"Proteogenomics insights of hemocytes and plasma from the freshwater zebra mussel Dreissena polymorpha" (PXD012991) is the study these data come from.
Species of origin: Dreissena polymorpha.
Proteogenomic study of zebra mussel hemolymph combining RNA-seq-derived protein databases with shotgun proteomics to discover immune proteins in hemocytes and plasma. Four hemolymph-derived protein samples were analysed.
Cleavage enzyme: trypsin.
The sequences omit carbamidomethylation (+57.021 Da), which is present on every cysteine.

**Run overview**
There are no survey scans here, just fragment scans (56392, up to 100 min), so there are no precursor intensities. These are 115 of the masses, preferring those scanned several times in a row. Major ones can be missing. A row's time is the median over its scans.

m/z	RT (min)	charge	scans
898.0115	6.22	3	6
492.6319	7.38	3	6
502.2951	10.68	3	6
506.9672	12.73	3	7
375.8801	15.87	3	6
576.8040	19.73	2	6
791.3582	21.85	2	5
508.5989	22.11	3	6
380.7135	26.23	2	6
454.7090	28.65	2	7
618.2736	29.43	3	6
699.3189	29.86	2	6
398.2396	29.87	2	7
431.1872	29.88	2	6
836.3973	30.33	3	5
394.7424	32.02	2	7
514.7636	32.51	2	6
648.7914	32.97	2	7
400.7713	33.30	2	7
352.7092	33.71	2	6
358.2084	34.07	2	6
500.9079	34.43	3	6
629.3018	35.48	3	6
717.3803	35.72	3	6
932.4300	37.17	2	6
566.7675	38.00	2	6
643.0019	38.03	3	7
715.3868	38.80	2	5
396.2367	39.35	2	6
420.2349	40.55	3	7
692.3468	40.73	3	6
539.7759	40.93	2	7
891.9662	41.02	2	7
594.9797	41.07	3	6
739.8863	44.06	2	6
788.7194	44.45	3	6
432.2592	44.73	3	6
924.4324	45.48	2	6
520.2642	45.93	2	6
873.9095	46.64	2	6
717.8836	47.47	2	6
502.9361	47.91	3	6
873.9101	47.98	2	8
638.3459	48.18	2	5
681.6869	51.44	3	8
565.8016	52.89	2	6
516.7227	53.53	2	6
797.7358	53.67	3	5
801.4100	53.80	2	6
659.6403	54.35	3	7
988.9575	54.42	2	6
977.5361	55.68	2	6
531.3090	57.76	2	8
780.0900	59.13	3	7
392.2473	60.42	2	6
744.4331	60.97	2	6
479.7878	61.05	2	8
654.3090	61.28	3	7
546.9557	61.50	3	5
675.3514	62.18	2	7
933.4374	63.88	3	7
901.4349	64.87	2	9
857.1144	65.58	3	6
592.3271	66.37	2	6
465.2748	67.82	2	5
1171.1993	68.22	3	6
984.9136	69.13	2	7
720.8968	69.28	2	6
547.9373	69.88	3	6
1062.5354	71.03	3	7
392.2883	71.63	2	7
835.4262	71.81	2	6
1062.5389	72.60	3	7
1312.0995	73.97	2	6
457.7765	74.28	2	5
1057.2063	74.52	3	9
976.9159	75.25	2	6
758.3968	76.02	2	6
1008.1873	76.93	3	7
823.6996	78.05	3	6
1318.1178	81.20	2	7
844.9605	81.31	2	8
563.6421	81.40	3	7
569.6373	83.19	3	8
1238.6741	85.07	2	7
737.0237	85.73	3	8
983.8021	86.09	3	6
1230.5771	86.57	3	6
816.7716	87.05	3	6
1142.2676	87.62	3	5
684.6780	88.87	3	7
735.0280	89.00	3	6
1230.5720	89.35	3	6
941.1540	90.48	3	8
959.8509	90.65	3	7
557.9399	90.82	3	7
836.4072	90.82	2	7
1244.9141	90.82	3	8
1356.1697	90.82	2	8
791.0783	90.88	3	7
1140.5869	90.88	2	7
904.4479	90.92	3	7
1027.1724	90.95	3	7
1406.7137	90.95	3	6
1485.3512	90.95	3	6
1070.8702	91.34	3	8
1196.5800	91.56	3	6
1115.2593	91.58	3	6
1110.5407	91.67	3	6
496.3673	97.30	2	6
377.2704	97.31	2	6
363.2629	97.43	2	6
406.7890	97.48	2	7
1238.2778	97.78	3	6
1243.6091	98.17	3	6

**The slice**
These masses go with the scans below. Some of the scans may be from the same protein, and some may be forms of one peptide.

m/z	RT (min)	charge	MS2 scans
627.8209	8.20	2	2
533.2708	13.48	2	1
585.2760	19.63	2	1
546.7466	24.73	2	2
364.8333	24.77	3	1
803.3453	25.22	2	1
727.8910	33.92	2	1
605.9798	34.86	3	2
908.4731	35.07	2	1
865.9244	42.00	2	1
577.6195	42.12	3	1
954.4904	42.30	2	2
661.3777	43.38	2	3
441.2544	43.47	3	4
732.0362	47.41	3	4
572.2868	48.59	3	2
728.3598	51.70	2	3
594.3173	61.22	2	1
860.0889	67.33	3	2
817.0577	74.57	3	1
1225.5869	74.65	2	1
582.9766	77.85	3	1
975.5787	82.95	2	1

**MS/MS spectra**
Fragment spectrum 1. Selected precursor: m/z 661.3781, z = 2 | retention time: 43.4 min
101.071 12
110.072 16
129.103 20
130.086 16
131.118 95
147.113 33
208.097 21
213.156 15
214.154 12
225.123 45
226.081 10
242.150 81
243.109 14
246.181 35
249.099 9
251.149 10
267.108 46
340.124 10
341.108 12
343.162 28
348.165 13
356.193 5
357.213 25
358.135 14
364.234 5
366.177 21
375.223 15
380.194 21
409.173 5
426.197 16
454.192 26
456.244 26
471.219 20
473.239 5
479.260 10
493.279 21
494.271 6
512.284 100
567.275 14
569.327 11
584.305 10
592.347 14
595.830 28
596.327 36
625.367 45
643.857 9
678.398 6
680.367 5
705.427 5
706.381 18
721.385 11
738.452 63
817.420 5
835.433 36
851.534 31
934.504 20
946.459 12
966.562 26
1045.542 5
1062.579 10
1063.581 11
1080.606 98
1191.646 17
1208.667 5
Best match: IQNDILIHEVK
Est. probability: 0.99
From: Galectin (DPMN_087444, A0A9D4KST6)
Fragment annotation:
101.071 12 imm. Q
110.072 16 imm. H
129.103 20 y1-H2O
130.086 16 y1-NH3
131.118 95 ?
147.113 33 y1
208.097 21 ?
213.156 15 ?
214.154 12 a2
225.123 45 b2-NH3
226.081 10 ?
242.150 81 b2
243.109 14 int(QN)
246.181 35 y2
249.099 9 int(HE-H2O)
251.149 10 int(IH)
267.108 46 int(HE)
340.124 10 ?
341.108 12 ?
343.162 28 int(NDI)
348.165 13 int(HEV-H2O)
356.193 5 b3
357.213 25 y3-H2O
358.135 14 int(QND)
364.234 5 int(LIH)
366.177 21 int(HEV)
375.223 15 y3
380.194 21 int(IHE)
409.173 5 ?
426.197 16 ?
454.192 26 b4-NH3
456.244 26 int(NDIL)
471.219 20 b4
473.239 5 ?
479.260 10 int(IHEV)
493.279 21 int(LIHE)
494.271 6 y4-H2O
512.284 100 y4
567.275 14 b5-NH3
569.327 11 ?
584.305 10 b5
592.347 14 ?
595.830 28 y10-H2O++
596.327 36 y10-NH3++
625.367 45 y5
643.857 9 ?
678.398 6 ?
680.367 5 b6-NH3
705.427 5 ?
706.381 18 ?
721.385 11 ?
738.452 63 y6
817.420 5 ?
835.433 36 ?
851.534 31 y7
934.504 20 ?
946.459 12 ?
966.562 26 y8
1045.542 5 ?
1062.579 10 ?
1063.581 11 y9-NH3
1080.606 98 y9
1191.646 17 y10-NH3
1208.667 5 y10

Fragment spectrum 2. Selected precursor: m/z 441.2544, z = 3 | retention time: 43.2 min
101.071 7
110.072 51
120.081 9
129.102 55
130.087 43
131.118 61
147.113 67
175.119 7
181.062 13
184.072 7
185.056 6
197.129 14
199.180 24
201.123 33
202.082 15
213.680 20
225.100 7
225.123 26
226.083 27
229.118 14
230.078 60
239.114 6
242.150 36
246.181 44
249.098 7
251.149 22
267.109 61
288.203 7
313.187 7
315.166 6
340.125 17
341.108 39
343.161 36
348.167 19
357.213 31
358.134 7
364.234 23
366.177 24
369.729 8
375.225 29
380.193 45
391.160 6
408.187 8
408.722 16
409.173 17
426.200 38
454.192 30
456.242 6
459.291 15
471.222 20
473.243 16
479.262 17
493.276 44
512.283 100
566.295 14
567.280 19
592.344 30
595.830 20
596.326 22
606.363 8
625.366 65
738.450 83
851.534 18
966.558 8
The same neutral mass as scan 1, in a different charge state and at about the same time. Shared peaks include that scan's y1, y2, y3, y4, y5, y6, y7 and y8.
Best match: IQNDILIHEVK
Est. probability: 0.99
From: Galectin (DPMN_087444, A0A9D4KST6)
Fragment annotation:
101.071 7 imm. Q
110.072 51 imm. H
120.081 9 ?
129.102 55 y1-H2O
130.087 43 y1-NH3
131.118 61 ?
147.113 67 y1
175.119 7 ?
181.062 13 ?
184.072 7 ?
185.056 6 ?
197.129 14 ?
199.180 24 ?
201.123 33 int(DI-CO)
202.082 15 int(ND-CO)
213.680 20 ?
225.100 7 ?
225.123 26 b2-NH3
226.083 27 ?
229.118 14 int(DI)
230.078 60 int(ND)
239.114 6 int(HE-CO)
242.150 36 b2
246.181 44 y2
249.098 7 int(HE-H2O)
251.149 22 int(IH)
267.109 61 int(HE)
288.203 7 ?
313.187 7 y5++
315.166 6 ?
340.125 17 ?
341.108 39 ?
343.161 36 int(NDI)
348.167 19 int(HEV-H2O)
357.213 31 y3-H2O
358.134 7 int(QND)
364.234 23 int(LIH)
366.177 24 int(HEV)
369.729 8 y6++
375.225 29 y3
380.193 45 int(IHE)
391.160 6 ?
408.187 8 ?
408.722 16 ?
409.173 17 ?
426.200 38 ?
454.192 30 b4-NH3
456.242 6 int(NDIL)
459.291 15 ?
471.222 20 b4
473.243 16 ?
479.262 17 int(IHEV)
493.276 44 int(LIHE)
512.283 100 y4
566.295 14 b5-H2O
567.280 19 b5-NH3
592.344 30 ?
595.830 20 y10-H2O++
596.326 22 y10-NH3++
606.363 8 ?
625.366 65 y5
738.450 83 y6
851.534 18 y7
966.558 8 y8

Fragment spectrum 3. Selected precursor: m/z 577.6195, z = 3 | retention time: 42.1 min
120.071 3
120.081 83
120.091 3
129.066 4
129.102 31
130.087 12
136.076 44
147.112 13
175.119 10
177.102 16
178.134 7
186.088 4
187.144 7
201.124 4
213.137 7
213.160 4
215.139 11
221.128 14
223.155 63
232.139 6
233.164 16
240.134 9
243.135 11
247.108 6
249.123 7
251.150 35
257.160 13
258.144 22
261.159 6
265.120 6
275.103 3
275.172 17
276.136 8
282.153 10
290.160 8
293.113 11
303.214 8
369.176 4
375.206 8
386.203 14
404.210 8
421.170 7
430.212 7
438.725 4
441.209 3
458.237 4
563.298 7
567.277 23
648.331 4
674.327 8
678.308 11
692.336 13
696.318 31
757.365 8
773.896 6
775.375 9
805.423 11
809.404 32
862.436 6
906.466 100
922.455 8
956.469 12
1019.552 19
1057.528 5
Best match: M(+15.99)KVNGQTFLEYEQK
Est. probability: 0.99
From: Galectin (DPMN_087444, A0A9D4KST6)
Fragment annotation:
120.071 3 ?
120.081 83 imm. F
120.091 3 ?
129.066 4 ?
129.102 31 y1-H2O
130.087 12 y1-NH3
136.076 44 imm. Y
147.112 13 y1
175.119 10 ?
177.102 16 ?
178.134 7 ?
186.088 4 int(GQ)
187.144 7 ?
201.124 4 ?
213.137 7 ?
213.160 4 ?
215.139 11 int(LE-CO)
221.128 14 int(TF-CO)
223.155 63 ?
232.139 6 ?
233.164 16 int(FL-CO)
240.134 9 ?
243.135 11 int(LE)
247.108 6 ?
249.123 7 int(TF)
251.150 35 ?
257.160 13 y2-H2O
258.144 22 y2-NH3
261.159 6 int(FL)
265.120 6 int(EY-CO)
275.103 3 int(EY-H2O)
275.172 17 y2
276.136 8 b2
282.153 10 ?
290.160 8 ?
293.113 11 int(EY)
303.214 8 ?
369.176 4 ?
375.206 8 b3
386.203 14 y3-H2O
404.210 8 y3
421.170 7 int(YEQ)
430.212 7 ?
438.725 4 ?
441.209 3 ?
458.237 4 ?
563.298 7 ?
567.277 23 y4
648.331 4 ?
674.327 8 b6
678.308 11 y5-H2O
692.336 13 ?
696.318 31 y5
757.365 8 b7-H2O
773.896 6 ?
775.375 9 b7
805.423 11 ?
809.404 32 y6
862.436 6 ?
906.466 100 ?
922.455 8 ?
956.469 12 y7
1019.552 19 ?
1057.528 5 y8

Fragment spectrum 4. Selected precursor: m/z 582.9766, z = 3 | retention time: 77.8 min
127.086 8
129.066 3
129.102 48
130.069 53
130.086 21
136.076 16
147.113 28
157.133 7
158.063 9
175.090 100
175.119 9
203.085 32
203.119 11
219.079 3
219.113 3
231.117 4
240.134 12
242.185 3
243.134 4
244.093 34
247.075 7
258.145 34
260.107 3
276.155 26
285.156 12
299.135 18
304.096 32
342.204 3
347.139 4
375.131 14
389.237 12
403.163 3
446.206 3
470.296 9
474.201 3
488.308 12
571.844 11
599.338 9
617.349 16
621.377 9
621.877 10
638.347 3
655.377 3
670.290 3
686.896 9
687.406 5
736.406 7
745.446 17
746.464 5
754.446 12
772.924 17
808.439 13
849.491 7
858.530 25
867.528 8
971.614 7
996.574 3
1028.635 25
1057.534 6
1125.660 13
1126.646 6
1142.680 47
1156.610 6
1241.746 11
Best match: MAGDMVNGLLKEVIEK
Est. probability: 0.99
From: Peptidase M24 domain-containing protein (DPMN_031729, A0A9D4M2N9)
Fragment annotation:
127.086 8 ?
129.066 3 int(AG)
129.102 48 y1-H2O
130.069 53 y2-NH3++
130.086 21 y1-NH3
136.076 16 ?
147.113 28 y1
157.133 7 ?
158.063 9 ?
175.090 100 a2
175.119 9 ?
203.085 32 b2
203.119 11 int(MV-CO)
219.079 3 int(DM-CO)
219.113 3 ?
231.117 4 int(MV)
240.134 12 ?
242.185 3 int(LK)
243.134 4 int(IE)
244.093 34 int(AGD)
247.075 7 int(DM)
258.145 34 y2-H2O
260.107 3 b3
276.155 26 y2
285.156 12 int(NGL)
299.135 18 ?
304.096 32 int(GDM)
342.204 3 int(EVI)
347.139 4 a4
375.131 14 b4
389.237 12 y3
403.163 3 int(GDMV)
446.206 3 ?
470.296 9 y4-H2O
474.201 3 ?
488.308 12 y4
571.844 11 y10++
599.338 9 y5-H2O
617.349 16 y5
621.377 9 y11++
621.877 10 y11++ isotope
638.347 3 ?
655.377 3 ?
670.290 3 ?
686.896 9 y12++
687.406 5 ?
736.406 7 ?
745.446 17 y6
746.464 5 ?
754.446 12 ?
772.924 17 y14++
808.439 13 y15++
849.491 7 ?
858.530 25 y7
867.528 8 ?
971.614 7 y8
996.574 3 ?
1028.635 25 y9
1057.534 6 ?
1125.660 13 y10-NH3
1126.646 6 ?
1142.680 47 y10
1156.610 6 ?
1241.746 11 y11

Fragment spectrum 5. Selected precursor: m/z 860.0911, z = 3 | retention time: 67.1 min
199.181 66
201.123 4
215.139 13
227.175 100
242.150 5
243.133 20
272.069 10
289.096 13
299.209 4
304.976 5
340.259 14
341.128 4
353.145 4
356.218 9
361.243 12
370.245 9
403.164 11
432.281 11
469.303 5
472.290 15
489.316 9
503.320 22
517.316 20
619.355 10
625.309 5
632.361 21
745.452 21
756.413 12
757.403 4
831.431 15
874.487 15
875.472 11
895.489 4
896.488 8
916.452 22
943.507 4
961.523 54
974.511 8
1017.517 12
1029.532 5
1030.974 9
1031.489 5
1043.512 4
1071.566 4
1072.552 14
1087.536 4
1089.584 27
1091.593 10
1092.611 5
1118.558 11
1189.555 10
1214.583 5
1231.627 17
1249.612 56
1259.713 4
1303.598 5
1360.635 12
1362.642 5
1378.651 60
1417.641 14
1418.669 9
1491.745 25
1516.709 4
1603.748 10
Best match: KGIAFPTCVSVNNCICHFSPLR via the M+1 peak
Est. probability: 0.99
From: Peptidase M24 domain-containing protein (DPMN_031729, A0A9D4M2N9)
Fragment annotation:
199.181 66 ?
201.123 4 ?
215.139 13 ?
227.175 100 ?
242.150 5 ?
243.133 20 ?
272.069 10 ?
289.096 13 ?
299.209 4 b3
304.976 5 ?
340.259 14 ?
341.128 4 ?
353.145 4 ?
356.218 9 ?
361.243 12 ?
370.245 9 b4
403.164 11 ?
432.281 11 ?
469.303 5 ?
472.290 15 y4
489.316 9 a5
503.320 22 ?
517.316 20 b5
619.355 10 y5
625.309 5 ?
632.361 21 ?
745.452 21 ?
756.413 12 y6
757.403 4 ?
831.431 15 ?
874.487 15 ?
875.472 11 ?
895.489 4 ?
896.488 8 ?
916.452 22 y7
943.507 4 ?
961.523 54 ?
974.511 8 b9
1017.517 12 ?
1029.532 5 y8
1030.974 9 y17++
1031.489 5 ?
1043.512 4 ?
1071.566 4 ?
1072.552 14 ?
1087.536 4 ?
1089.584 27 ?
1091.593 10 ?
1092.611 5 ?
1118.558 11 ?
1189.555 10 y9
1214.583 5 ?
1231.627 17 ?
1249.612 56 ?
1259.713 4 ?
1303.598 5 y10
1360.635 12 ?
1362.642 5 ?
1378.651 60 ?
1417.641 14 y11
1418.669 9 ?
1491.745 25 ?
1516.709 4 y12
1603.748 10 y13

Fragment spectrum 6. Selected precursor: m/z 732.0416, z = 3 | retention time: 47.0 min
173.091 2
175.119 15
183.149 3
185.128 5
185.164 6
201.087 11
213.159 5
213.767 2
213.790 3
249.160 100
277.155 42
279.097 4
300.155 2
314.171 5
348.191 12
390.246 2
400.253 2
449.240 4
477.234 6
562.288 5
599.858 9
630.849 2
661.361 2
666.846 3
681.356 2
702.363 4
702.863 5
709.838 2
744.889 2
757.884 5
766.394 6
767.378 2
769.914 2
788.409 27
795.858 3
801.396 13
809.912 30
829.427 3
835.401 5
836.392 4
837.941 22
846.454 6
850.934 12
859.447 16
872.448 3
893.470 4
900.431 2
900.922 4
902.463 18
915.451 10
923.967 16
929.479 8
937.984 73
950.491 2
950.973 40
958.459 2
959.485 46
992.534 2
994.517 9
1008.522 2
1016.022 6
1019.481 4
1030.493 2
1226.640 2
Best match: YLAEVSQATARDEVVEK(+43.01)SR
Est. probability: 0.45
From: 14-3-3 domain-containing protein (DPMN_187485, A0A9D4I938), if the peptide is right
Fragment annotation:
173.091 2 int(AT)
175.119 15 y1
183.149 3 ?
185.128 5 int(LA)
185.164 6 ?
201.087 11 int(AE)
213.159 5 ?
213.767 2 ?
213.790 3 ?
249.160 100 a2
277.155 42 b2
279.097 4 ?
300.155 2 int(AEV)
314.171 5 int(LAE)
348.191 12 b3
390.246 2 ?
400.253 2 ?
449.240 4 a4
477.234 6 b4
562.288 5 y4
599.858 9 ?
630.849 2 ?
661.361 2 y5
666.846 3 y11++
681.356 2 ?
702.363 4 y12++
702.863 5 y12++ isotope
709.838 2 ?
744.889 2 ?
757.884 5 y13-NH3++
766.394 6 y13++
767.378 2 b14++
769.914 2 ?
788.409 27 ?
795.858 3 ?
801.396 13 y14-NH3++
809.912 30 y14++
829.427 3 ?
835.401 5 ?
836.392 4 ?
837.941 22 ?
846.454 6 ?
850.934 12 y15-NH3++
859.447 16 y15++
872.448 3 y7-NH3
893.470 4 ?
900.431 2 ?
900.922 4 ?
902.463 18 ?
915.451 10 y16-NH3++
923.967 16 y16++
929.479 8 ?
937.984 73 ?
950.491 2 ?
950.973 40 y17-NH3++
958.459 2 ?
959.485 46 y17++
992.534 2 ?
994.517 9 ?
1008.522 2 ?
1016.022 6 y18++
1019.481 4 ?
1030.493 2 ?
1226.640 2 ?

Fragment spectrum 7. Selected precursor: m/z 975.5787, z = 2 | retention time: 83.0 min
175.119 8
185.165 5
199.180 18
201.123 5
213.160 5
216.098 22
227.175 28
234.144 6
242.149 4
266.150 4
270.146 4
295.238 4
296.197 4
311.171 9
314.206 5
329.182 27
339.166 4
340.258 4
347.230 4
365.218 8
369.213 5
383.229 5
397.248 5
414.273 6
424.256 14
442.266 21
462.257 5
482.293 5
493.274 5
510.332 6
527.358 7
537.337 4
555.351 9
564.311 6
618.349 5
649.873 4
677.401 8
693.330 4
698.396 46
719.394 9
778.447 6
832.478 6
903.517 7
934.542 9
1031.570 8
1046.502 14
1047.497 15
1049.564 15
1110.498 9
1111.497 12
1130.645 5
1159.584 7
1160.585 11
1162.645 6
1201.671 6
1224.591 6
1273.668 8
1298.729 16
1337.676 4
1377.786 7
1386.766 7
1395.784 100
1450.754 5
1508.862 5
Best match: no peptide assigned
Part of the spectrum fits: LLSQLPPAVQALTGVDLSK, 2+, precursor 975.57. Ions: 227.175 -> b2, 234.144 -> y2, 314.206 -> b3, 347.230 -> y3, 442.266 -> b4, 462.257 -> y4, 555.351 -> b5, 618.349 -> y6, 719.394 -> y7, 832.478 -> y8, 903.517 -> y9, 1031.570 -> y10, 1130.645 -> y11, 1201.671 -> y12, 1298.729 -> y13, 1395.784 -> y14, 1508.862 -> y15

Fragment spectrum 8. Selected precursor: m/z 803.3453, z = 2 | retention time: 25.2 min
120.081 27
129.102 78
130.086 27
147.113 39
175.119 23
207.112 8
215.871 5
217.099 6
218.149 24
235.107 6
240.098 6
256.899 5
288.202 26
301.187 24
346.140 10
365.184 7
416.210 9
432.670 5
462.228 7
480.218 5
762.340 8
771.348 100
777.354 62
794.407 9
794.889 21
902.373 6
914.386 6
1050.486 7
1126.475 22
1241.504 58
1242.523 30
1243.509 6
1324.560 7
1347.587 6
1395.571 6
Best match: FSEQAERYDDM(+15.99)AK
Est. probability: 0.99
From: 14-3-3 domain-containing protein (DPMN_187485, A0A9D4I938)
Fragment annotation:
120.081 27 imm. F
129.102 78 y1-H2O
130.086 27 y1-NH3
147.113 39 y1
175.119 23 ?
207.112 8 a2
215.871 5 ?
217.099 6 b2-H2O
218.149 24 y2
235.107 6 b2
240.098 6 ?
256.899 5 ?
288.202 26 ?
301.187 24 y3-CH4SO
346.140 10 b3-H2O
365.184 7 y3
416.210 9 y4-CH4SO
432.670 5 ?
462.228 7 ?
480.218 5 ?
762.340 8 ?
771.348 100 parent-CH4SO++
777.354 62 ?
794.407 9 ?
794.889 21 ?
902.373 6 ?
914.386 6 ?
1050.486 7 y9-CH4SO
1126.475 22 b9
1241.504 58 b10
1242.523 30 ?
1243.509 6 ?
1324.560 7 ?
1347.587 6 ?
1395.571 6 b12-CH4SO

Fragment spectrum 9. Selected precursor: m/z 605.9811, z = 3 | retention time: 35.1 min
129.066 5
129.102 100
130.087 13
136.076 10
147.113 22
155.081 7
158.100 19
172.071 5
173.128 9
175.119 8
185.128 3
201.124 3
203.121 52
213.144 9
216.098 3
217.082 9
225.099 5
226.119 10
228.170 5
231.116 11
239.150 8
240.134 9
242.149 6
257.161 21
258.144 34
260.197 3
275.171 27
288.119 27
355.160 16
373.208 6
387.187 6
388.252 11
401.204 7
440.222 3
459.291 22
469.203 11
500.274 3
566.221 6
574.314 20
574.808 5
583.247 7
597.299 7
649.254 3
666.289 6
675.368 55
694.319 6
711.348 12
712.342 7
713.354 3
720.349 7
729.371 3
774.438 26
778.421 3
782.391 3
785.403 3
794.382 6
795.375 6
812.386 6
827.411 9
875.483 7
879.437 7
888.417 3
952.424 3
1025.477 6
Best match: MVKPGAENNTVTDAIQK
Est. probability: 0.99
From: Peptidase M24 domain-containing protein (DPMN_031729, A0A9D4M2N9)
Fragment annotation:
129.066 5 int(GA)
129.102 100 y1-H2O
130.087 13 y1-NH3
136.076 10 ?
147.113 22 y1
155.081 7 int(PG)
158.100 19 ?
172.071 5 ?
173.128 9 int(TV-CO)
175.119 8 ?
185.128 3 int(AI)
201.124 3 int(TV)
203.121 52 a2
213.144 9 ?
216.098 3 int(NT)
217.082 9 int(TD)
225.099 5 ?
226.119 10 int(PGA)
228.170 5 int(VK)
231.116 11 b2
239.150 8 ?
240.134 9 ?
242.149 6 int(IQ)
257.161 21 y2-H2O
258.144 34 y2-NH3
260.197 3 ?
275.171 27 y2
288.119 27 int(TDA)
355.160 16 int(PGAE)
373.208 6 ?
387.187 6 int(VTDA)
388.252 11 y3
401.204 7 int(TDAI)
440.222 3 ?
459.291 22 y4
469.203 11 int(PGAEN)
500.274 3 ?
566.221 6 ?
574.314 20 y5
574.808 5 ?
583.247 7 int(PGAENN)
597.299 7 ?
649.254 3 ?
666.289 6 ?
675.368 55 y6
694.319 6 ?
711.348 12 ?
712.342 7 ?
713.354 3 b7
720.349 7 y14-H2O++
729.371 3 y14++
774.438 26 y7
778.421 3 ?
782.391 3 ?
785.403 3 ?
794.382 6 ?
795.375 6 ?
812.386 6 ?
827.411 9 b8
875.483 7 y8
879.437 7 ?
888.417 3 ?
952.424 3 ?
1025.477 6 b10-NH3

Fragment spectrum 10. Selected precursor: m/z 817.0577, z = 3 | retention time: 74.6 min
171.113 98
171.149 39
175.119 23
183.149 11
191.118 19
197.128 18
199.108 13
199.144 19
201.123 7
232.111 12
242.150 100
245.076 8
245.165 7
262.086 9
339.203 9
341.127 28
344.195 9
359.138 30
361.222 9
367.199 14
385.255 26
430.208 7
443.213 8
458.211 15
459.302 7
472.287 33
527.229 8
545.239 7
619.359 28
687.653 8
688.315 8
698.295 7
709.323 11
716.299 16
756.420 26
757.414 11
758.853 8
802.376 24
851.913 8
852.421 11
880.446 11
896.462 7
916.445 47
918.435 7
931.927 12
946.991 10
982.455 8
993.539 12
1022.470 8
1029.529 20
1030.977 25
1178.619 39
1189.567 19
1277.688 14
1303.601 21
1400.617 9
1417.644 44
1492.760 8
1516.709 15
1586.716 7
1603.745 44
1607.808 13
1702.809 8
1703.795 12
Best match: GIAFPTCVSVNNCICHFSPLR
Est. probability: 0.99
From: Peptidase M24 domain-containing protein (DPMN_031729, A0A9D4M2N9)
Fragment annotation:
171.113 98 b2
171.149 39 ?
175.119 23 y1
183.149 11 ?
191.118 19 ?
197.128 18 ?
199.108 13 int(PT)
199.144 19 ?
201.123 7 ?
232.111 12 ?
242.150 100 b3
245.076 8 ?
245.165 7 ?
262.086 9 int(TC)
339.203 9 ?
341.127 28 int(PTC-H2O)
344.195 9 ?
359.138 30 int(PTC)
361.222 9 ?
367.199 14 ?
385.255 26 y3
430.208 7 ?
443.213 8 ?
458.211 15 ?
459.302 7 ?
472.287 33 y4
527.229 8 ?
545.239 7 int(PTCVS)
619.359 28 y5
687.653 8 ?
688.315 8 ?
698.295 7 ?
709.323 11 y11++
716.299 16 ?
756.420 26 y6
757.414 11 ?
758.853 8 y12++
802.376 24 y13++
851.913 8 y14++
852.421 11 y14++ isotope
880.446 11 ?
896.462 7 ?
916.445 47 y7
918.435 7 ?
931.927 12 y15++
946.991 10 ?
982.455 8 y16++
993.539 12 ?
1022.470 8 y17-NH3++
1029.529 20 y8
1030.977 25 y17++
1178.619 39 ?
1189.567 19 y9
1277.688 14 ?
1303.601 21 y10
1400.617 9 y11-NH3
1417.644 44 y11
1492.760 8 ?
1516.709 15 y12
1586.716 7 y13-NH3
1603.745 44 y13
1607.808 13 ?
1702.809 8 y14
1703.795 12 ?

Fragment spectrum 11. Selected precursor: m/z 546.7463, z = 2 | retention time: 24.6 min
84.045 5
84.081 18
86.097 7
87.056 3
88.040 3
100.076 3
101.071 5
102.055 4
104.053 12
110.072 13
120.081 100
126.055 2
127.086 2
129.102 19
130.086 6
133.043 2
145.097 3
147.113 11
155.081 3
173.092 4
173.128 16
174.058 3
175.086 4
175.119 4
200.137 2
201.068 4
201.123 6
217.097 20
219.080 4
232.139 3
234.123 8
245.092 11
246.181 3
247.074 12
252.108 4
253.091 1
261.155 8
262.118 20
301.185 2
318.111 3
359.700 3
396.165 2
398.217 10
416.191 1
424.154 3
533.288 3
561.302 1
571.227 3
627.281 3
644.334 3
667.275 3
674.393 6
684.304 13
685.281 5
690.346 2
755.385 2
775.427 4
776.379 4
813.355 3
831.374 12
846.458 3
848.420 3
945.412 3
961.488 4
Best match: FNFGNDHNK
Est. probability: 0.99
From: Galectin (DPMN_087444, A0A9D4KST6)
Fragment annotation:
84.045 5 ?
84.081 18 imm. K-NH3
86.097 7 ?
87.056 3 imm. N
88.040 3 imm. D
100.076 3 ?
101.071 5 ?
102.055 4 ?
104.053 12 ?
110.072 13 imm. H
120.081 100 imm. F
126.055 2 ?
127.086 2 ?
129.102 19 y1-H2O
130.086 6 y1-NH3
133.043 2 ?
145.097 3 ?
147.113 11 y1
155.081 3 ?
173.092 4 ?
173.128 16 ?
174.058 3 ?
175.086 4 ?
175.119 4 ?
200.137 2 ?
201.068 4 ?
201.123 6 ?
217.097 20 ?
219.080 4 ?
232.139 3 ?
234.123 8 a2
245.092 11 b2-NH3
246.181 3 ?
247.074 12 ?
252.108 4 int(HN)
253.091 1 int(DH)
261.155 8 y2
262.118 20 b2
301.185 2 ?
318.111 3 ?
359.700 3 ?
396.165 2 ?
398.217 10 y3
416.191 1 y7++
424.154 3 int(GNDH)
533.288 3 ?
561.302 1 ?
571.227 3 ?
627.281 3 y5
644.334 3 ?
667.275 3 y6-NH3
674.393 6 ?
684.304 13 y6
685.281 5 ?
690.346 2 ?
755.385 2 ?
775.427 4 ?
776.379 4 ?
813.355 3 y7-H2O
831.374 12 y7
846.458 3 ?
848.420 3 ?
945.412 3 y8
961.488 4 ?

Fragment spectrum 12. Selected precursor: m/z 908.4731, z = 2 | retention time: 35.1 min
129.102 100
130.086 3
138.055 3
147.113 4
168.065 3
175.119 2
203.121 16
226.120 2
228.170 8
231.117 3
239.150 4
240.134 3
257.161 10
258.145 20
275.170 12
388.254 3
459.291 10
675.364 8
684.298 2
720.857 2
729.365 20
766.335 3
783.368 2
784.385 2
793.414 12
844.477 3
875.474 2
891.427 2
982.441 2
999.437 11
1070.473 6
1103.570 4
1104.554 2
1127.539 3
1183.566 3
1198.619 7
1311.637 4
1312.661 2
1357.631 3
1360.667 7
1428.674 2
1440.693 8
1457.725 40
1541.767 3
Same neutral mass as scan 9, at another charge and at about the same time. Shared peaks include that scan's b2, y1, y2, y3, y4, y6, y8 and y14++.
Best match: MVKPGAENNTVTDAIQK
Est. probability: 0.90
From: Peptidase M24 domain-containing protein (DPMN_031729, A0A9D4M2N9)
Fragment annotation:
129.102 100 y1-H2O
130.086 3 y1-NH3
138.055 3 ?
147.113 4 y1
168.065 3 ?
175.119 2 ?
203.121 16 a2
226.120 2 int(PGA)
228.170 8 int(VK)
231.117 3 b2
239.150 4 ?
240.134 3 ?
257.161 10 y2-H2O
258.145 20 y2-NH3
275.170 12 y2
388.254 3 y3
459.291 10 y4
675.364 8 y6
684.298 2 ?
720.857 2 y14-NH3++
729.365 20 y14++
766.335 3 ?
783.368 2 ?
784.385 2 ?
793.414 12 y15++
844.477 3 ?
875.474 2 y8
891.427 2 ?
982.441 2 ?
999.437 11 ?
1070.473 6 ?
1103.570 4 y10
1104.554 2 ?
1127.539 3 ?
1183.566 3 ?
1198.619 7 ?
1311.637 4 ?
1312.661 2 ?
1357.631 3 b13
1360.667 7 y13
1428.674 2 b14
1440.693 8 y14-NH3
1457.725 40 y14
1541.767 3 b15

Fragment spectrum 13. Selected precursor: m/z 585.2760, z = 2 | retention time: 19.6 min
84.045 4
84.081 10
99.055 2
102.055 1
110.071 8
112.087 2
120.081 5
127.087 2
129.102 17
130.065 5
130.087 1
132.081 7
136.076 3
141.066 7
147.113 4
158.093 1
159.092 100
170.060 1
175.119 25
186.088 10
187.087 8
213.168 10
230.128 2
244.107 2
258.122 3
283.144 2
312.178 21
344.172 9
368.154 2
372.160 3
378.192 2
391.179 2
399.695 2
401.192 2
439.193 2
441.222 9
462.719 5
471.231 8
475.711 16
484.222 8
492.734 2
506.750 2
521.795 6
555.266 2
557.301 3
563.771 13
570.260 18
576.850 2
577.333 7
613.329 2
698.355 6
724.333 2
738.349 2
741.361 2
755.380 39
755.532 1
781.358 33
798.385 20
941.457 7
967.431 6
Best match: GGAWGK(+43.01)EEHR
Est. probability: 0.70
Runners-up: (+43.01)-GGAWGKEEHR (prob. 0.15)
The fragments leave the site open.
From: Galectin (DPMN_087444, A0A9D4KST6)
Fragment annotation for the leading candidate:
84.045 4 imm. E-H2O
84.081 10 ?
99.055 2 ?
102.055 1 imm. E
110.071 8 imm. H
112.087 2 imm. R-NH3
120.081 5 ?
127.087 2 ?
129.102 17 ?
130.065 5 ?
130.087 1 ?
132.081 7 ?
136.076 3 ?
141.066 7 ?
147.113 4 ?
158.093 1 a3
159.092 100 imm. W
170.060 1 ?
175.119 25 y1
186.088 10 b3
187.087 8 ?
213.168 10 ?
230.128 2 int(AW-CO)
244.107 2 int(WG)
258.122 3 int(AW)
283.144 2 ?
312.178 21 y2
344.172 9 a4
368.154 2 ?
372.160 3 b4
378.192 2 ?
391.179 2 y6-NH3++
399.695 2 y6++
401.192 2 ?
439.193 2 ?
441.222 9 y3
462.719 5 ?
471.231 8 ?
475.711 16 ?
484.222 8 y7-NH3++
492.734 2 y7++
506.750 2 ?
521.795 6 ?
555.266 2 ?
557.301 3 ?
563.771 13 ?
570.260 18 y4
576.850 2 ?
577.333 7 ?
613.329 2 ?
698.355 6 ?
724.333 2 y5-NH3
738.349 2 ?
741.361 2 y5
755.380 39 ?
755.532 1 ?
781.358 33 y6-NH3
798.385 20 y6
941.457 7 ?
967.431 6 y7-NH3

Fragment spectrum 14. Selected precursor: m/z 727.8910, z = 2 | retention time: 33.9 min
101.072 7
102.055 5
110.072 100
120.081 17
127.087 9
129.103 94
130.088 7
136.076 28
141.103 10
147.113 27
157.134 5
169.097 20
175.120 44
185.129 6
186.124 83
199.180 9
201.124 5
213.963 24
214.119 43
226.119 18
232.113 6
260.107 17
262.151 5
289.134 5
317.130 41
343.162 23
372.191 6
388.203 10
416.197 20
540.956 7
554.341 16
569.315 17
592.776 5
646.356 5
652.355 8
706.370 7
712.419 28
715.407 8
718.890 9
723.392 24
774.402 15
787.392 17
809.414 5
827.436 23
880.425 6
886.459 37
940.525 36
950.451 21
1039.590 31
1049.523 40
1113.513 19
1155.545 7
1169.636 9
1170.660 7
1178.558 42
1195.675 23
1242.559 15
Best match: VCGVVIDSAPGKPR
Est. probability: 0.99
From: Transmembrane protein 53 (DPMN_192634, A0A9D3Y6P1)
Fragment annotation:
101.072 7 ?
102.055 5 ?
110.072 100 ?
120.081 17 ?
127.087 9 ?
129.103 94 ?
130.088 7 ?
136.076 28 ?
141.103 10 ?
147.113 27 ?
157.134 5 ?
169.097 20 ?
175.120 44 y1
185.129 6 ?
186.124 83 ?
199.180 9 ?
201.124 5 ?
213.963 24 ?
214.119 43 ?
226.119 18 int(APG)
232.113 6 a2
260.107 17 b2
262.151 5 ?
289.134 5 a3
317.130 41 b3
343.162 23 ?
372.191 6 ?
388.203 10 a4
416.197 20 b4
540.956 7 ?
554.341 16 y5
569.315 17 ?
592.776 5 ?
646.356 5 ?
652.355 8 ?
706.370 7 ?
712.419 28 y7
715.407 8 ?
718.890 9 parent-H2O++
723.392 24 ?
774.402 15 ?
787.392 17 ?
809.414 5 ?
827.436 23 y8
880.425 6 ?
886.459 37 ?
940.525 36 y9
950.451 21 ?
1039.590 31 y10
1049.523 40 ?
1113.513 19 ?
1155.545 7 ?
1169.636 9 ?
1170.660 7 ?
1178.558 42 ?
1195.675 23 y12
1242.559 15 ?

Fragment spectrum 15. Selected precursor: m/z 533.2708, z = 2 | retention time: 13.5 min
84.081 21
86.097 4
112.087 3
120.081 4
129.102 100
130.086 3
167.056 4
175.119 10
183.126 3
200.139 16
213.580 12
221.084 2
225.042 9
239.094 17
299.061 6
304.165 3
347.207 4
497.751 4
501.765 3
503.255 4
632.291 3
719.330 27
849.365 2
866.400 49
Best match: AKFSEQAER
Est. probability: 0.99
From: 14-3-3 domain-containing protein (DPMN_187485, A0A9D4I938)
Fragment annotation:
84.081 21 imm. K-NH3
86.097 4 ?
112.087 3 imm. R-NH3
120.081 4 imm. F
129.102 100 ?
130.086 3 ?
167.056 4 ?
175.119 10 y1
183.126 3 ?
200.139 16 b2
213.580 12 ?
221.084 2 ?
225.042 9 ?
239.094 17 ?
299.061 6 ?
304.165 3 y2
347.207 4 b3
497.751 4 y8++
501.765 3 ?
503.255 4 y4
632.291 3 y5
719.330 27 y6
849.365 2 y7-NH3
866.400 49 y7

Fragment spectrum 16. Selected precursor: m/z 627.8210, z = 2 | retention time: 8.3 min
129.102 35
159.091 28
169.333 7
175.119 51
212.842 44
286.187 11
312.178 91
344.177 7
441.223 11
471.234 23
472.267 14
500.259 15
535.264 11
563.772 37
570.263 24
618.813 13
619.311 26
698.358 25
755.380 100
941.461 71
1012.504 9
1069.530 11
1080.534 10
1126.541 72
Best match: KGGAWGKEEHR
Est. probability: 0.99
From: Galectin (DPMN_087444, A0A9D4KST6)
Fragment annotation:
129.102 35 ?
159.091 28 imm. W
169.333 7 ?
175.119 51 y1
212.842 44 ?
286.187 11 ?
312.178 91 y2
344.177 7 ?
441.223 11 y3
471.234 23 y7++
472.267 14 a5
500.259 15 b5
535.264 11 y9++
563.772 37 y10++
570.263 24 y4
618.813 13 parent-H2O++
619.311 26 parent-NH3++
698.358 25 y5
755.380 100 y6
941.461 71 y7
1012.504 9 y8
1069.530 11 y9
1080.534 10 b10
1126.541 72 y10

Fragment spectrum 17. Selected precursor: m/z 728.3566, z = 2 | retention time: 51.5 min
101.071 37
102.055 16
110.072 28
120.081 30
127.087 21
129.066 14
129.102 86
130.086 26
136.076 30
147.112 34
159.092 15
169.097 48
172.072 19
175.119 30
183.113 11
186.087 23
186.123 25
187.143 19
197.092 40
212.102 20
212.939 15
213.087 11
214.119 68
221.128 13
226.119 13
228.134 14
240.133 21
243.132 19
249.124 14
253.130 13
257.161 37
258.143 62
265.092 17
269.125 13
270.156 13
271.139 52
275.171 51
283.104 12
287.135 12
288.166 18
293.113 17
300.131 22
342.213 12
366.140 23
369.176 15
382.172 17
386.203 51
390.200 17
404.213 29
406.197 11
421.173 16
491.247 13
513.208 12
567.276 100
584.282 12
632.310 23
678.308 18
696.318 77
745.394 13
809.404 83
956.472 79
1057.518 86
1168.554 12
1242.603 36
Compared with scan 3, this peptide measures about 275.14 Da lighter. Recurring here: scan 3's y1, y2, y3, y4, y5, y6, y7 and y8.
Best match: VNGQTFLEYEQK
Est. probability: 0.99
From: Galectin (DPMN_087444, A0A9D4KST6)
Fragment annotation:
101.071 37 imm. Q
102.055 16 imm. E
110.072 28 ?
120.081 30 imm. F
127.087 21 ?
129.066 14 ?
129.102 86 y1-H2O
130.086 26 y1-NH3
136.076 30 imm. Y
147.112 34 y1
159.092 15 ?
169.097 48 ?
172.072 19 int(NG)
175.119 30 ?
183.113 11 ?
186.087 23 int(GQ)
186.123 25 a2
187.143 19 ?
197.092 40 b2-NH3
212.102 20 ?
212.939 15 ?
213.087 11 ?
214.119 68 b2
221.128 13 int(TF-CO)
226.119 13 ?
228.134 14 ?
240.133 21 ?
243.132 19 int(LE)
249.124 14 int(TF)
253.130 13 b3-H2O
257.161 37 y2-H2O
258.143 62 y2-NH3
265.092 17 ?
269.125 13 int(GQT-H2O)
270.156 13 ?
271.139 52 b3
275.171 51 y2
283.104 12 ?
287.135 12 int(GQT)
288.166 18 ?
293.113 17 int(EY)
300.131 22 int(NGQ)
342.213 12 ?
366.140 23 ?
369.176 15 ?
382.172 17 b4-NH3
386.203 51 y3-H2O
390.200 17 int(FLE)
404.213 29 y3
406.197 11 int(LEY)
421.173 16 int(YEQ)
491.247 13 int(TFLE)
513.208 12 ?
567.276 100 y4
584.282 12 y9-H2O++
632.310 23 ?
678.308 18 y5-H2O
696.318 77 y5
745.394 13 ?
809.404 83 y6
956.472 79 y7
1057.518 86 y8
1168.554 12 y9-NH3
1242.603 36 y10

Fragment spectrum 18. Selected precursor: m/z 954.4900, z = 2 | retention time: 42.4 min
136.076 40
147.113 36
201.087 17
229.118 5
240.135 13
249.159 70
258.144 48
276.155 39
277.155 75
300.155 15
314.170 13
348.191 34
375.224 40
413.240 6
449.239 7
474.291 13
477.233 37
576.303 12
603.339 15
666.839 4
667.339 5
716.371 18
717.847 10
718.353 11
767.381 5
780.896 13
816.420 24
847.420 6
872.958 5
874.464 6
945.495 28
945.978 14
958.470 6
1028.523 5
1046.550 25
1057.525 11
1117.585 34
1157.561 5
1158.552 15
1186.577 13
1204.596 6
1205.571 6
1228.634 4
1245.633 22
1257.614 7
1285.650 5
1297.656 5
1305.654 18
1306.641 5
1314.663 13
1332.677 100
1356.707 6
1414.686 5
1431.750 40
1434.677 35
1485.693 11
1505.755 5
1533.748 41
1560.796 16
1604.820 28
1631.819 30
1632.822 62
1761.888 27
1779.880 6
Best match: YLAEVSQATARDEVVEK
Est. probability: 0.99
From: 14-3-3 domain-containing protein (DPMN_187485, A0A9D4I938)
Fragment annotation:
136.076 40 imm. Y
147.113 36 y1
201.087 17 int(AE)
229.118 5 int(EV)
240.135 13 ?
249.159 70 a2
258.144 48 y2-H2O
276.155 39 y2
277.155 75 b2
300.155 15 int(AEV)
314.170 13 int(LAE)
348.191 34 b3
375.224 40 y3
413.240 6 int(LAEV)
449.239 7 a4
474.291 13 y4
477.233 37 b4
576.303 12 b5
603.339 15 y5
666.839 4 y12++
667.339 5 y12++ isotope
716.371 18 y13++
717.847 10 b13++
718.353 11 y6
767.381 5 b14++
780.896 13 y14++
816.420 24 y15++
847.420 6 ?
872.958 5 y16++
874.464 6 y7
945.495 28 y8
945.978 14 parent-NH3++
958.470 6 ?
1028.523 5 y9-H2O
1046.550 25 y9
1057.525 11 ?
1117.585 34 y10
1157.561 5 ?
1158.552 15 ?
1186.577 13 ?
1204.596 6 ?
1205.571 6 ?
1228.634 4 y11-NH3
1245.633 22 y11
1257.614 7 ?
1285.650 5 ?
1297.656 5 ?
1305.654 18 b12
1306.641 5 ?
1314.663 13 y12-H2O
1332.677 100 y12
1356.707 6 ?
1414.686 5 ?
1431.750 40 y13
1434.677 35 b13
1485.693 11 ?
1505.755 5 a14
1533.748 41 b14
1560.796 16 y14
1604.820 28 a15
1631.819 30 y15
1632.822 62 b15
1761.888 27 b16
1779.880 6 ?

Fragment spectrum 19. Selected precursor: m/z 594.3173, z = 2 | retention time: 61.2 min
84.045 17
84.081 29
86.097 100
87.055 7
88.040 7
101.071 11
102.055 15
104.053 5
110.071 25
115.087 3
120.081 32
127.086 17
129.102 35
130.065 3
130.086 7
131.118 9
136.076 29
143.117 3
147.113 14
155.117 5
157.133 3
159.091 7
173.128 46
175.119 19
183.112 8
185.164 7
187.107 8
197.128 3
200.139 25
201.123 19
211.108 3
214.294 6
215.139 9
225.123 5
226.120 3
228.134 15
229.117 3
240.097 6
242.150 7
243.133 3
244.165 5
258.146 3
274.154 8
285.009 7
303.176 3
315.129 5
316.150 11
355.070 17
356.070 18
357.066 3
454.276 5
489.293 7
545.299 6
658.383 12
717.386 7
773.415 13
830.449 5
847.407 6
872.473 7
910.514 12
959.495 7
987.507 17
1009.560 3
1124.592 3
Best match: SLDVDLIEQR
Est. probability: 0.99
From: RLR CTR domain-containing protein (DPMN_067659, A0A9D4BSZ2)
Fragment annotation:
84.045 17 imm. E-H2O
84.081 29 ?
86.097 100 imm. L/I
87.055 7 ?
88.040 7 imm. D
101.071 11 imm. Q
102.055 15 imm. E
104.053 5 ?
110.071 25 ?
115.087 3 ?
120.081 32 ?
127.086 17 ?
129.102 35 ?
130.065 3 ?
130.086 7 ?
131.118 9 ?
136.076 29 ?
143.117 3 ?
147.113 14 ?
155.117 5 ?
157.133 3 ?
159.091 7 ?
173.128 46 a2
175.119 19 y1
183.112 8 b2-H2O
185.164 7 ?
187.107 8 ?
197.128 3 ?
200.139 25 ?
201.123 19 b2
211.108 3 ?
214.294 6 ?
215.139 9 ?
225.123 5 ?
226.120 3 ?
228.134 15 ?
229.117 3 ?
240.097 6 ?
242.150 7 ?
243.133 3 ?
244.165 5 ?
258.146 3 ?
274.154 8 ?
285.009 7 ?
303.176 3 y2
315.129 5 ?
316.150 11 b3
355.070 17 ?
356.070 18 ?
357.066 3 ?
454.276 5 ?
489.293 7 ?
545.299 6 y4
658.383 12 y5
717.386 7 ?
773.415 13 y6
830.449 5 ?
847.407 6 ?
872.473 7 y7
910.514 12 ?
959.495 7 ?
987.507 17 y8
1009.560 3 ?
1124.592 3 ?

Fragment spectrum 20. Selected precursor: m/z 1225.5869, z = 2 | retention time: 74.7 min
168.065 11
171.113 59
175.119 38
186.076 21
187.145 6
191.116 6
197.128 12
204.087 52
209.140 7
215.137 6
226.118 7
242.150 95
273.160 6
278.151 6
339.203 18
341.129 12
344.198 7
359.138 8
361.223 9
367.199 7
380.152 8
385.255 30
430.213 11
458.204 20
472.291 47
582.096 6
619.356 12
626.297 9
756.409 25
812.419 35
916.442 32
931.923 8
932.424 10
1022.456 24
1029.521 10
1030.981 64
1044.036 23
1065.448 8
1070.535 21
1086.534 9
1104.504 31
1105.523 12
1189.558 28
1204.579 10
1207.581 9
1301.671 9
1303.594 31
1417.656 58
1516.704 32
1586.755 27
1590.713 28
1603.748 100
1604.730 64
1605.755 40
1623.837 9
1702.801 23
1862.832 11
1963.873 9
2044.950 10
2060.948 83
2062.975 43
Best match: GIAFPTCVSVNNCICHFSPLR via the M+1 peak
Est. probability: 0.99
From: Peptidase M24 domain-containing protein (DPMN_031729, A0A9D4M2N9)
Fragment annotation:
168.065 11 ?
171.113 59 b2
175.119 38 y1
186.076 21 ?
187.145 6 ?
191.116 6 ?
197.128 12 ?
204.087 52 ?
209.140 7 ?
215.137 6 ?
226.118 7 ?
242.150 95 b3
273.160 6 ?
278.151 6 ?
339.203 18 ?
341.129 12 int(PTC-H2O)
344.198 7 ?
359.138 8 int(PTC)
361.223 9 ?
367.199 7 ?
380.152 8 ?
385.255 30 y3
430.213 11 ?
458.204 20 int(PTCV)
472.291 47 y4
582.096 6 ?
619.356 12 y5
626.297 9 ?
756.409 25 y6
812.419 35 ?
916.442 32 y7
931.923 8 y15++
932.424 10 y15++ isotope
1022.456 24 y17-NH3++
1029.521 10 y8
1030.981 64 y17++
1044.036 23 ?
1065.448 8 ?
1070.535 21 ?
1086.534 9 ?
1104.504 31 y18++
1105.523 12 ?
1189.558 28 y9
1204.579 10 ?
1207.581 9 ?
1301.671 9 ?
1303.594 31 y10
1417.656 58 y11
1516.704 32 y12
1586.755 27 ?
1590.713 28 ?
1603.748 100 y13
1604.730 64 ?
1605.755 40 ?
1623.837 9 ?
1702.801 23 y14
1862.832 11 y15
1963.873 9 y16
2044.950 10 ?
2060.948 83 y17
2062.975 43 ?

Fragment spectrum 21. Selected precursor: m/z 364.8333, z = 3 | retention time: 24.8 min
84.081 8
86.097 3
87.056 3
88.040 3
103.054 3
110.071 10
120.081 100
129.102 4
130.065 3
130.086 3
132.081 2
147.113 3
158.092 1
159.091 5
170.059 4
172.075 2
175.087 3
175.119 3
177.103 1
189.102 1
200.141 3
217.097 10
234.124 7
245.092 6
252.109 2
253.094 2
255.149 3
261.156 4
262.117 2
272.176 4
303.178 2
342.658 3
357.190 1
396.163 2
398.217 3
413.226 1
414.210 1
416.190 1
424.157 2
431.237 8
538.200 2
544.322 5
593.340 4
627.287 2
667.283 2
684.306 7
Same neutral mass as scan 11, in a different charge state and at about the same time. Shared peaks include scan 11's b2, y1, y2, y3, y5, y6 and y7++.
Best match: FNFGNDHNK
Est. probability: 0.99
From: Galectin (DPMN_087444, A0A9D4KST6)
Fragment annotation:
84.081 8 imm. K-NH3
86.097 3 ?
87.056 3 imm. N
88.040 3 imm. D
103.054 3 ?
110.071 10 imm. H
120.081 100 imm. F
129.102 4 y1-H2O
130.065 3 ?
130.086 3 y1-NH3
132.081 2 ?
147.113 3 y1
158.092 1 ?
159.091 5 ?
170.059 4 ?
172.075 2 ?
175.087 3 ?
175.119 3 ?
177.103 1 ?
189.102 1 ?
200.141 3 ?
217.097 10 ?
234.124 7 a2
245.092 6 b2-NH3
252.109 2 int(HN)
253.094 2 int(DH)
255.149 3 ?
261.156 4 y2
262.117 2 b2
272.176 4 ?
303.178 2 ?
342.658 3 y6++
357.190 1 ?
396.163 2 ?
398.217 3 y3
413.226 1 ?
414.210 1 ?
416.190 1 y7++
424.157 2 int(GNDH)
431.237 8 ?
538.200 2 ?
544.322 5 ?
593.340 4 ?
627.287 2 y5
667.283 2 y6-NH3
684.306 7 y6

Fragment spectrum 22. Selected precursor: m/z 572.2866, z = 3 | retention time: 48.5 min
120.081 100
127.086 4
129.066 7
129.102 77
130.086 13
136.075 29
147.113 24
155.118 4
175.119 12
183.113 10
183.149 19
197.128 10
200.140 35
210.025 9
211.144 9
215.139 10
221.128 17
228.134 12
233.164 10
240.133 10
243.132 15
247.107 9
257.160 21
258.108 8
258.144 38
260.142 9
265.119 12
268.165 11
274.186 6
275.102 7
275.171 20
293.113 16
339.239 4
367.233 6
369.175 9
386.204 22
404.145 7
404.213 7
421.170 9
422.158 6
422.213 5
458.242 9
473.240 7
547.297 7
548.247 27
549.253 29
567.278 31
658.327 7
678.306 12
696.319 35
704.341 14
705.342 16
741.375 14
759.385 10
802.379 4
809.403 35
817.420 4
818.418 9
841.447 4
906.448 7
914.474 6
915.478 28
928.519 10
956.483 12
Against scan 3, the neutral mass is about 16.00 Da lighter. Recurring here: scan 3's y1, y2, y3, y4, y5 and y6. Shifted by that mass: scan 3's b2 to 260.142, b6 to 658.327, b7 to 759.385.
Best match: MKVNGQTFLEYEQK
Est. probability: 0.99
From: Galectin (DPMN_087444, A0A9D4KST6)
Fragment annotation:
120.081 100 imm. F
127.086 4 ?
129.066 7 ?
129.102 77 y1-H2O
130.086 13 y1-NH3
136.075 29 imm. Y
147.113 24 y1
155.118 4 ?
175.119 12 ?
183.113 10 ?
183.149 19 ?
197.128 10 ?
200.140 35 ?
210.025 9 ?
211.144 9 ?
215.139 10 int(LE-CO)
221.128 17 ?
228.134 12 ?
233.164 10 ?
240.133 10 ?
243.132 15 int(LE)
247.107 9 ?
257.160 21 y2-H2O
258.108 8 int(EQ)
258.144 38 y2-NH3
260.142 9 b2
265.119 12 int(EY-CO)
268.165 11 ?
274.186 6 ?
275.102 7 int(EY-H2O)
275.171 20 y2
293.113 16 int(EY)
339.239 4 ?
367.233 6 ?
369.175 9 ?
386.204 22 y3-H2O
404.145 7 int(EYE-H2O)
404.213 7 y3
421.170 9 int(YEQ)
422.158 6 int(EYE)
422.213 5 ?
458.242 9 ?
473.240 7 ?
547.297 7 ?
548.247 27 ?
549.253 29 ?
567.278 31 y4
658.327 7 b6
678.306 12 y5-H2O
696.319 35 y5
704.341 14 ?
705.342 16 ?
741.375 14 b7-H2O
759.385 10 b7
802.379 4 ?
809.403 35 y6
817.420 4 ?
818.418 9 ?
841.447 4 ?
906.448 7 b8
914.474 6 ?
915.478 28 ?
928.519 10 ?
956.483 12 ?

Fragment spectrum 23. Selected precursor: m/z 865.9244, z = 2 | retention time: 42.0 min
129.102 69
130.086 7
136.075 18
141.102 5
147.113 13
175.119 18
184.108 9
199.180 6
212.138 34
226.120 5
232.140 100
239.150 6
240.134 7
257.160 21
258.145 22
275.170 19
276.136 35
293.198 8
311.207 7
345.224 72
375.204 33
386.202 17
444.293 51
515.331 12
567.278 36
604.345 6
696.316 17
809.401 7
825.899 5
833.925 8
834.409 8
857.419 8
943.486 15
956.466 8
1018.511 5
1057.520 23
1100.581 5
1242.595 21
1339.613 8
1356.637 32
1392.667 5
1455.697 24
Same neutral mass as scan 3, in a different charge state and at about the same time. Shared peaks include scan 3's b3, y1, y2, y4, y5, y6, y7 and y8.
Best match: M(+15.99)KVNGQTFLEYEQK
Est. probability: 0.99
From: Galectin (DPMN_087444, A0A9D4KST6)
Fragment annotation:
129.102 69 y1-H2O
130.086 7 y1-NH3
136.075 18 imm. Y
141.102 5 ?
147.113 13 y1
175.119 18 ?
184.108 9 ?
199.180 6 ?
212.138 34 b2-CH4SO
226.120 5 ?
232.140 100 ?
239.150 6 ?
240.134 7 ?
257.160 21 y2-H2O
258.145 22 y2-NH3
275.170 19 y2
276.136 35 b2
293.198 8 ?
311.207 7 b3-CH4SO
345.224 72 ?
375.204 33 b3
386.202 17 y3-H2O
444.293 51 ?
515.331 12 ?
567.278 36 y4
604.345 6 ?
696.316 17 y5
809.401 7 y6
825.899 5 ?
833.925 8 parent-CH4SO++
834.409 8 ?
857.419 8 ?
943.486 15 ?
956.466 8 y7
1018.511 5 ?
1057.520 23 y8
1100.581 5 ?
1242.595 21 y10
1339.613 8 y11-NH3
1356.637 32 y11
1392.667 5 b12-CH4SO
1455.697 24 y12

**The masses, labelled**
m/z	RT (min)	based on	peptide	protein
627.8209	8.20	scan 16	KGGAWGKEEHR	Galectin (A0A9D4KST6)
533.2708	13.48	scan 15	AKFSEQAER	14-3-3 domain-containing protein (A0A9D4I938)
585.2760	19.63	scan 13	GGAWGK(+43.01)EEHR (site uncertain)	Galectin (A0A9D4KST6)
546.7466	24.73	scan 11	FNFGNDHNK	Galectin (A0A9D4KST6)
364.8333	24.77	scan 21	FNFGNDHNK	Galectin (A0A9D4KST6)
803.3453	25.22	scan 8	FSEQAERYDDM(+15.99)AK	14-3-3 domain-containing protein (A0A9D4I938)
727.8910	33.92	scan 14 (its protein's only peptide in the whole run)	VCGVVIDSAPGKPR	Transmembrane protein 53 (A0A9D3Y6P1) (rests on one peptide)
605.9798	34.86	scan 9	MVKPGAENNTVTDAIQK	Peptidase M24 domain-containing protein (A0A9D4M2N9)
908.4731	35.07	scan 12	MVKPGAENNTVTDAIQK	Peptidase M24 domain-containing protein (A0A9D4M2N9)
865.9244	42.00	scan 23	M(+15.99)KVNGQTFLEYEQK	Galectin (A0A9D4KST6)
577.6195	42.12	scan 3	M(+15.99)KVNGQTFLEYEQK	Galectin (A0A9D4KST6)
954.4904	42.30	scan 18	YLAEVSQATARDEVVEK	14-3-3 domain-containing protein (A0A9D4I938)
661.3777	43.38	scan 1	IQNDILIHEVK	Galectin (A0A9D4KST6)
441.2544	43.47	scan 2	IQNDILIHEVK	Galectin (A0A9D4KST6)
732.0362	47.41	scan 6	YLAEVSQATARDEVVEK(+43.01)SR (only a guess)	14-3-3 domain-containing protein (A0A9D4I938), if the peptide is right
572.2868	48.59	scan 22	MKVNGQTFLEYEQK	Galectin (A0A9D4KST6)
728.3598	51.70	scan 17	VNGQTFLEYEQK	Galectin (A0A9D4KST6)
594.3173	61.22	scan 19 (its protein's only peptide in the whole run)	SLDVDLIEQR	RLR CTR domain-containing protein (A0A9D4BSZ2) (rests on one peptide)
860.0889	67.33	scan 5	KGIAFPTCVSVNNCICHFSPLR via the M+1 peak	Peptidase M24 domain-containing protein (A0A9D4M2N9)
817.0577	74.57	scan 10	GIAFPTCVSVNNCICHFSPLR	Peptidase M24 domain-containing protein (A0A9D4M2N9)
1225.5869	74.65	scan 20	GIAFPTCVSVNNCICHFSPLR via the M+1 peak	Peptidase M24 domain-containing protein (A0A9D4M2N9)
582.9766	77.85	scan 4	MAGDMVNGLLKEVIEK	Peptidase M24 domain-containing protein (A0A9D4M2N9)
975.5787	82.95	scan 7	no label	-

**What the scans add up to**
- Scans 1, 2, 3, 11, 13, 16, 17, 21, 22 and 23: 6 peptides of Galectin (DPMN_087444, A0A9D4KST6). These scans cover residues 60-68, 75-85, 110-123 and 134-144 of its 146 residues.
- Scans 4, 5, 9, 10, 12 and 20: 4 peptides of Peptidase M24 domain-containing protein (DPMN_031729, A0A9D4M2N9). These scans cover residues 22-37, 71-92 and 155-171 of its 209 residues.
- Scans 8, 15 and 18: 3 peptides of 14-3-3 domain-containing protein (DPMN_187485, A0A9D4I938). These scans cover residues 12-26 and 138-154 of its 251 residues. Scan 6 may belong here too.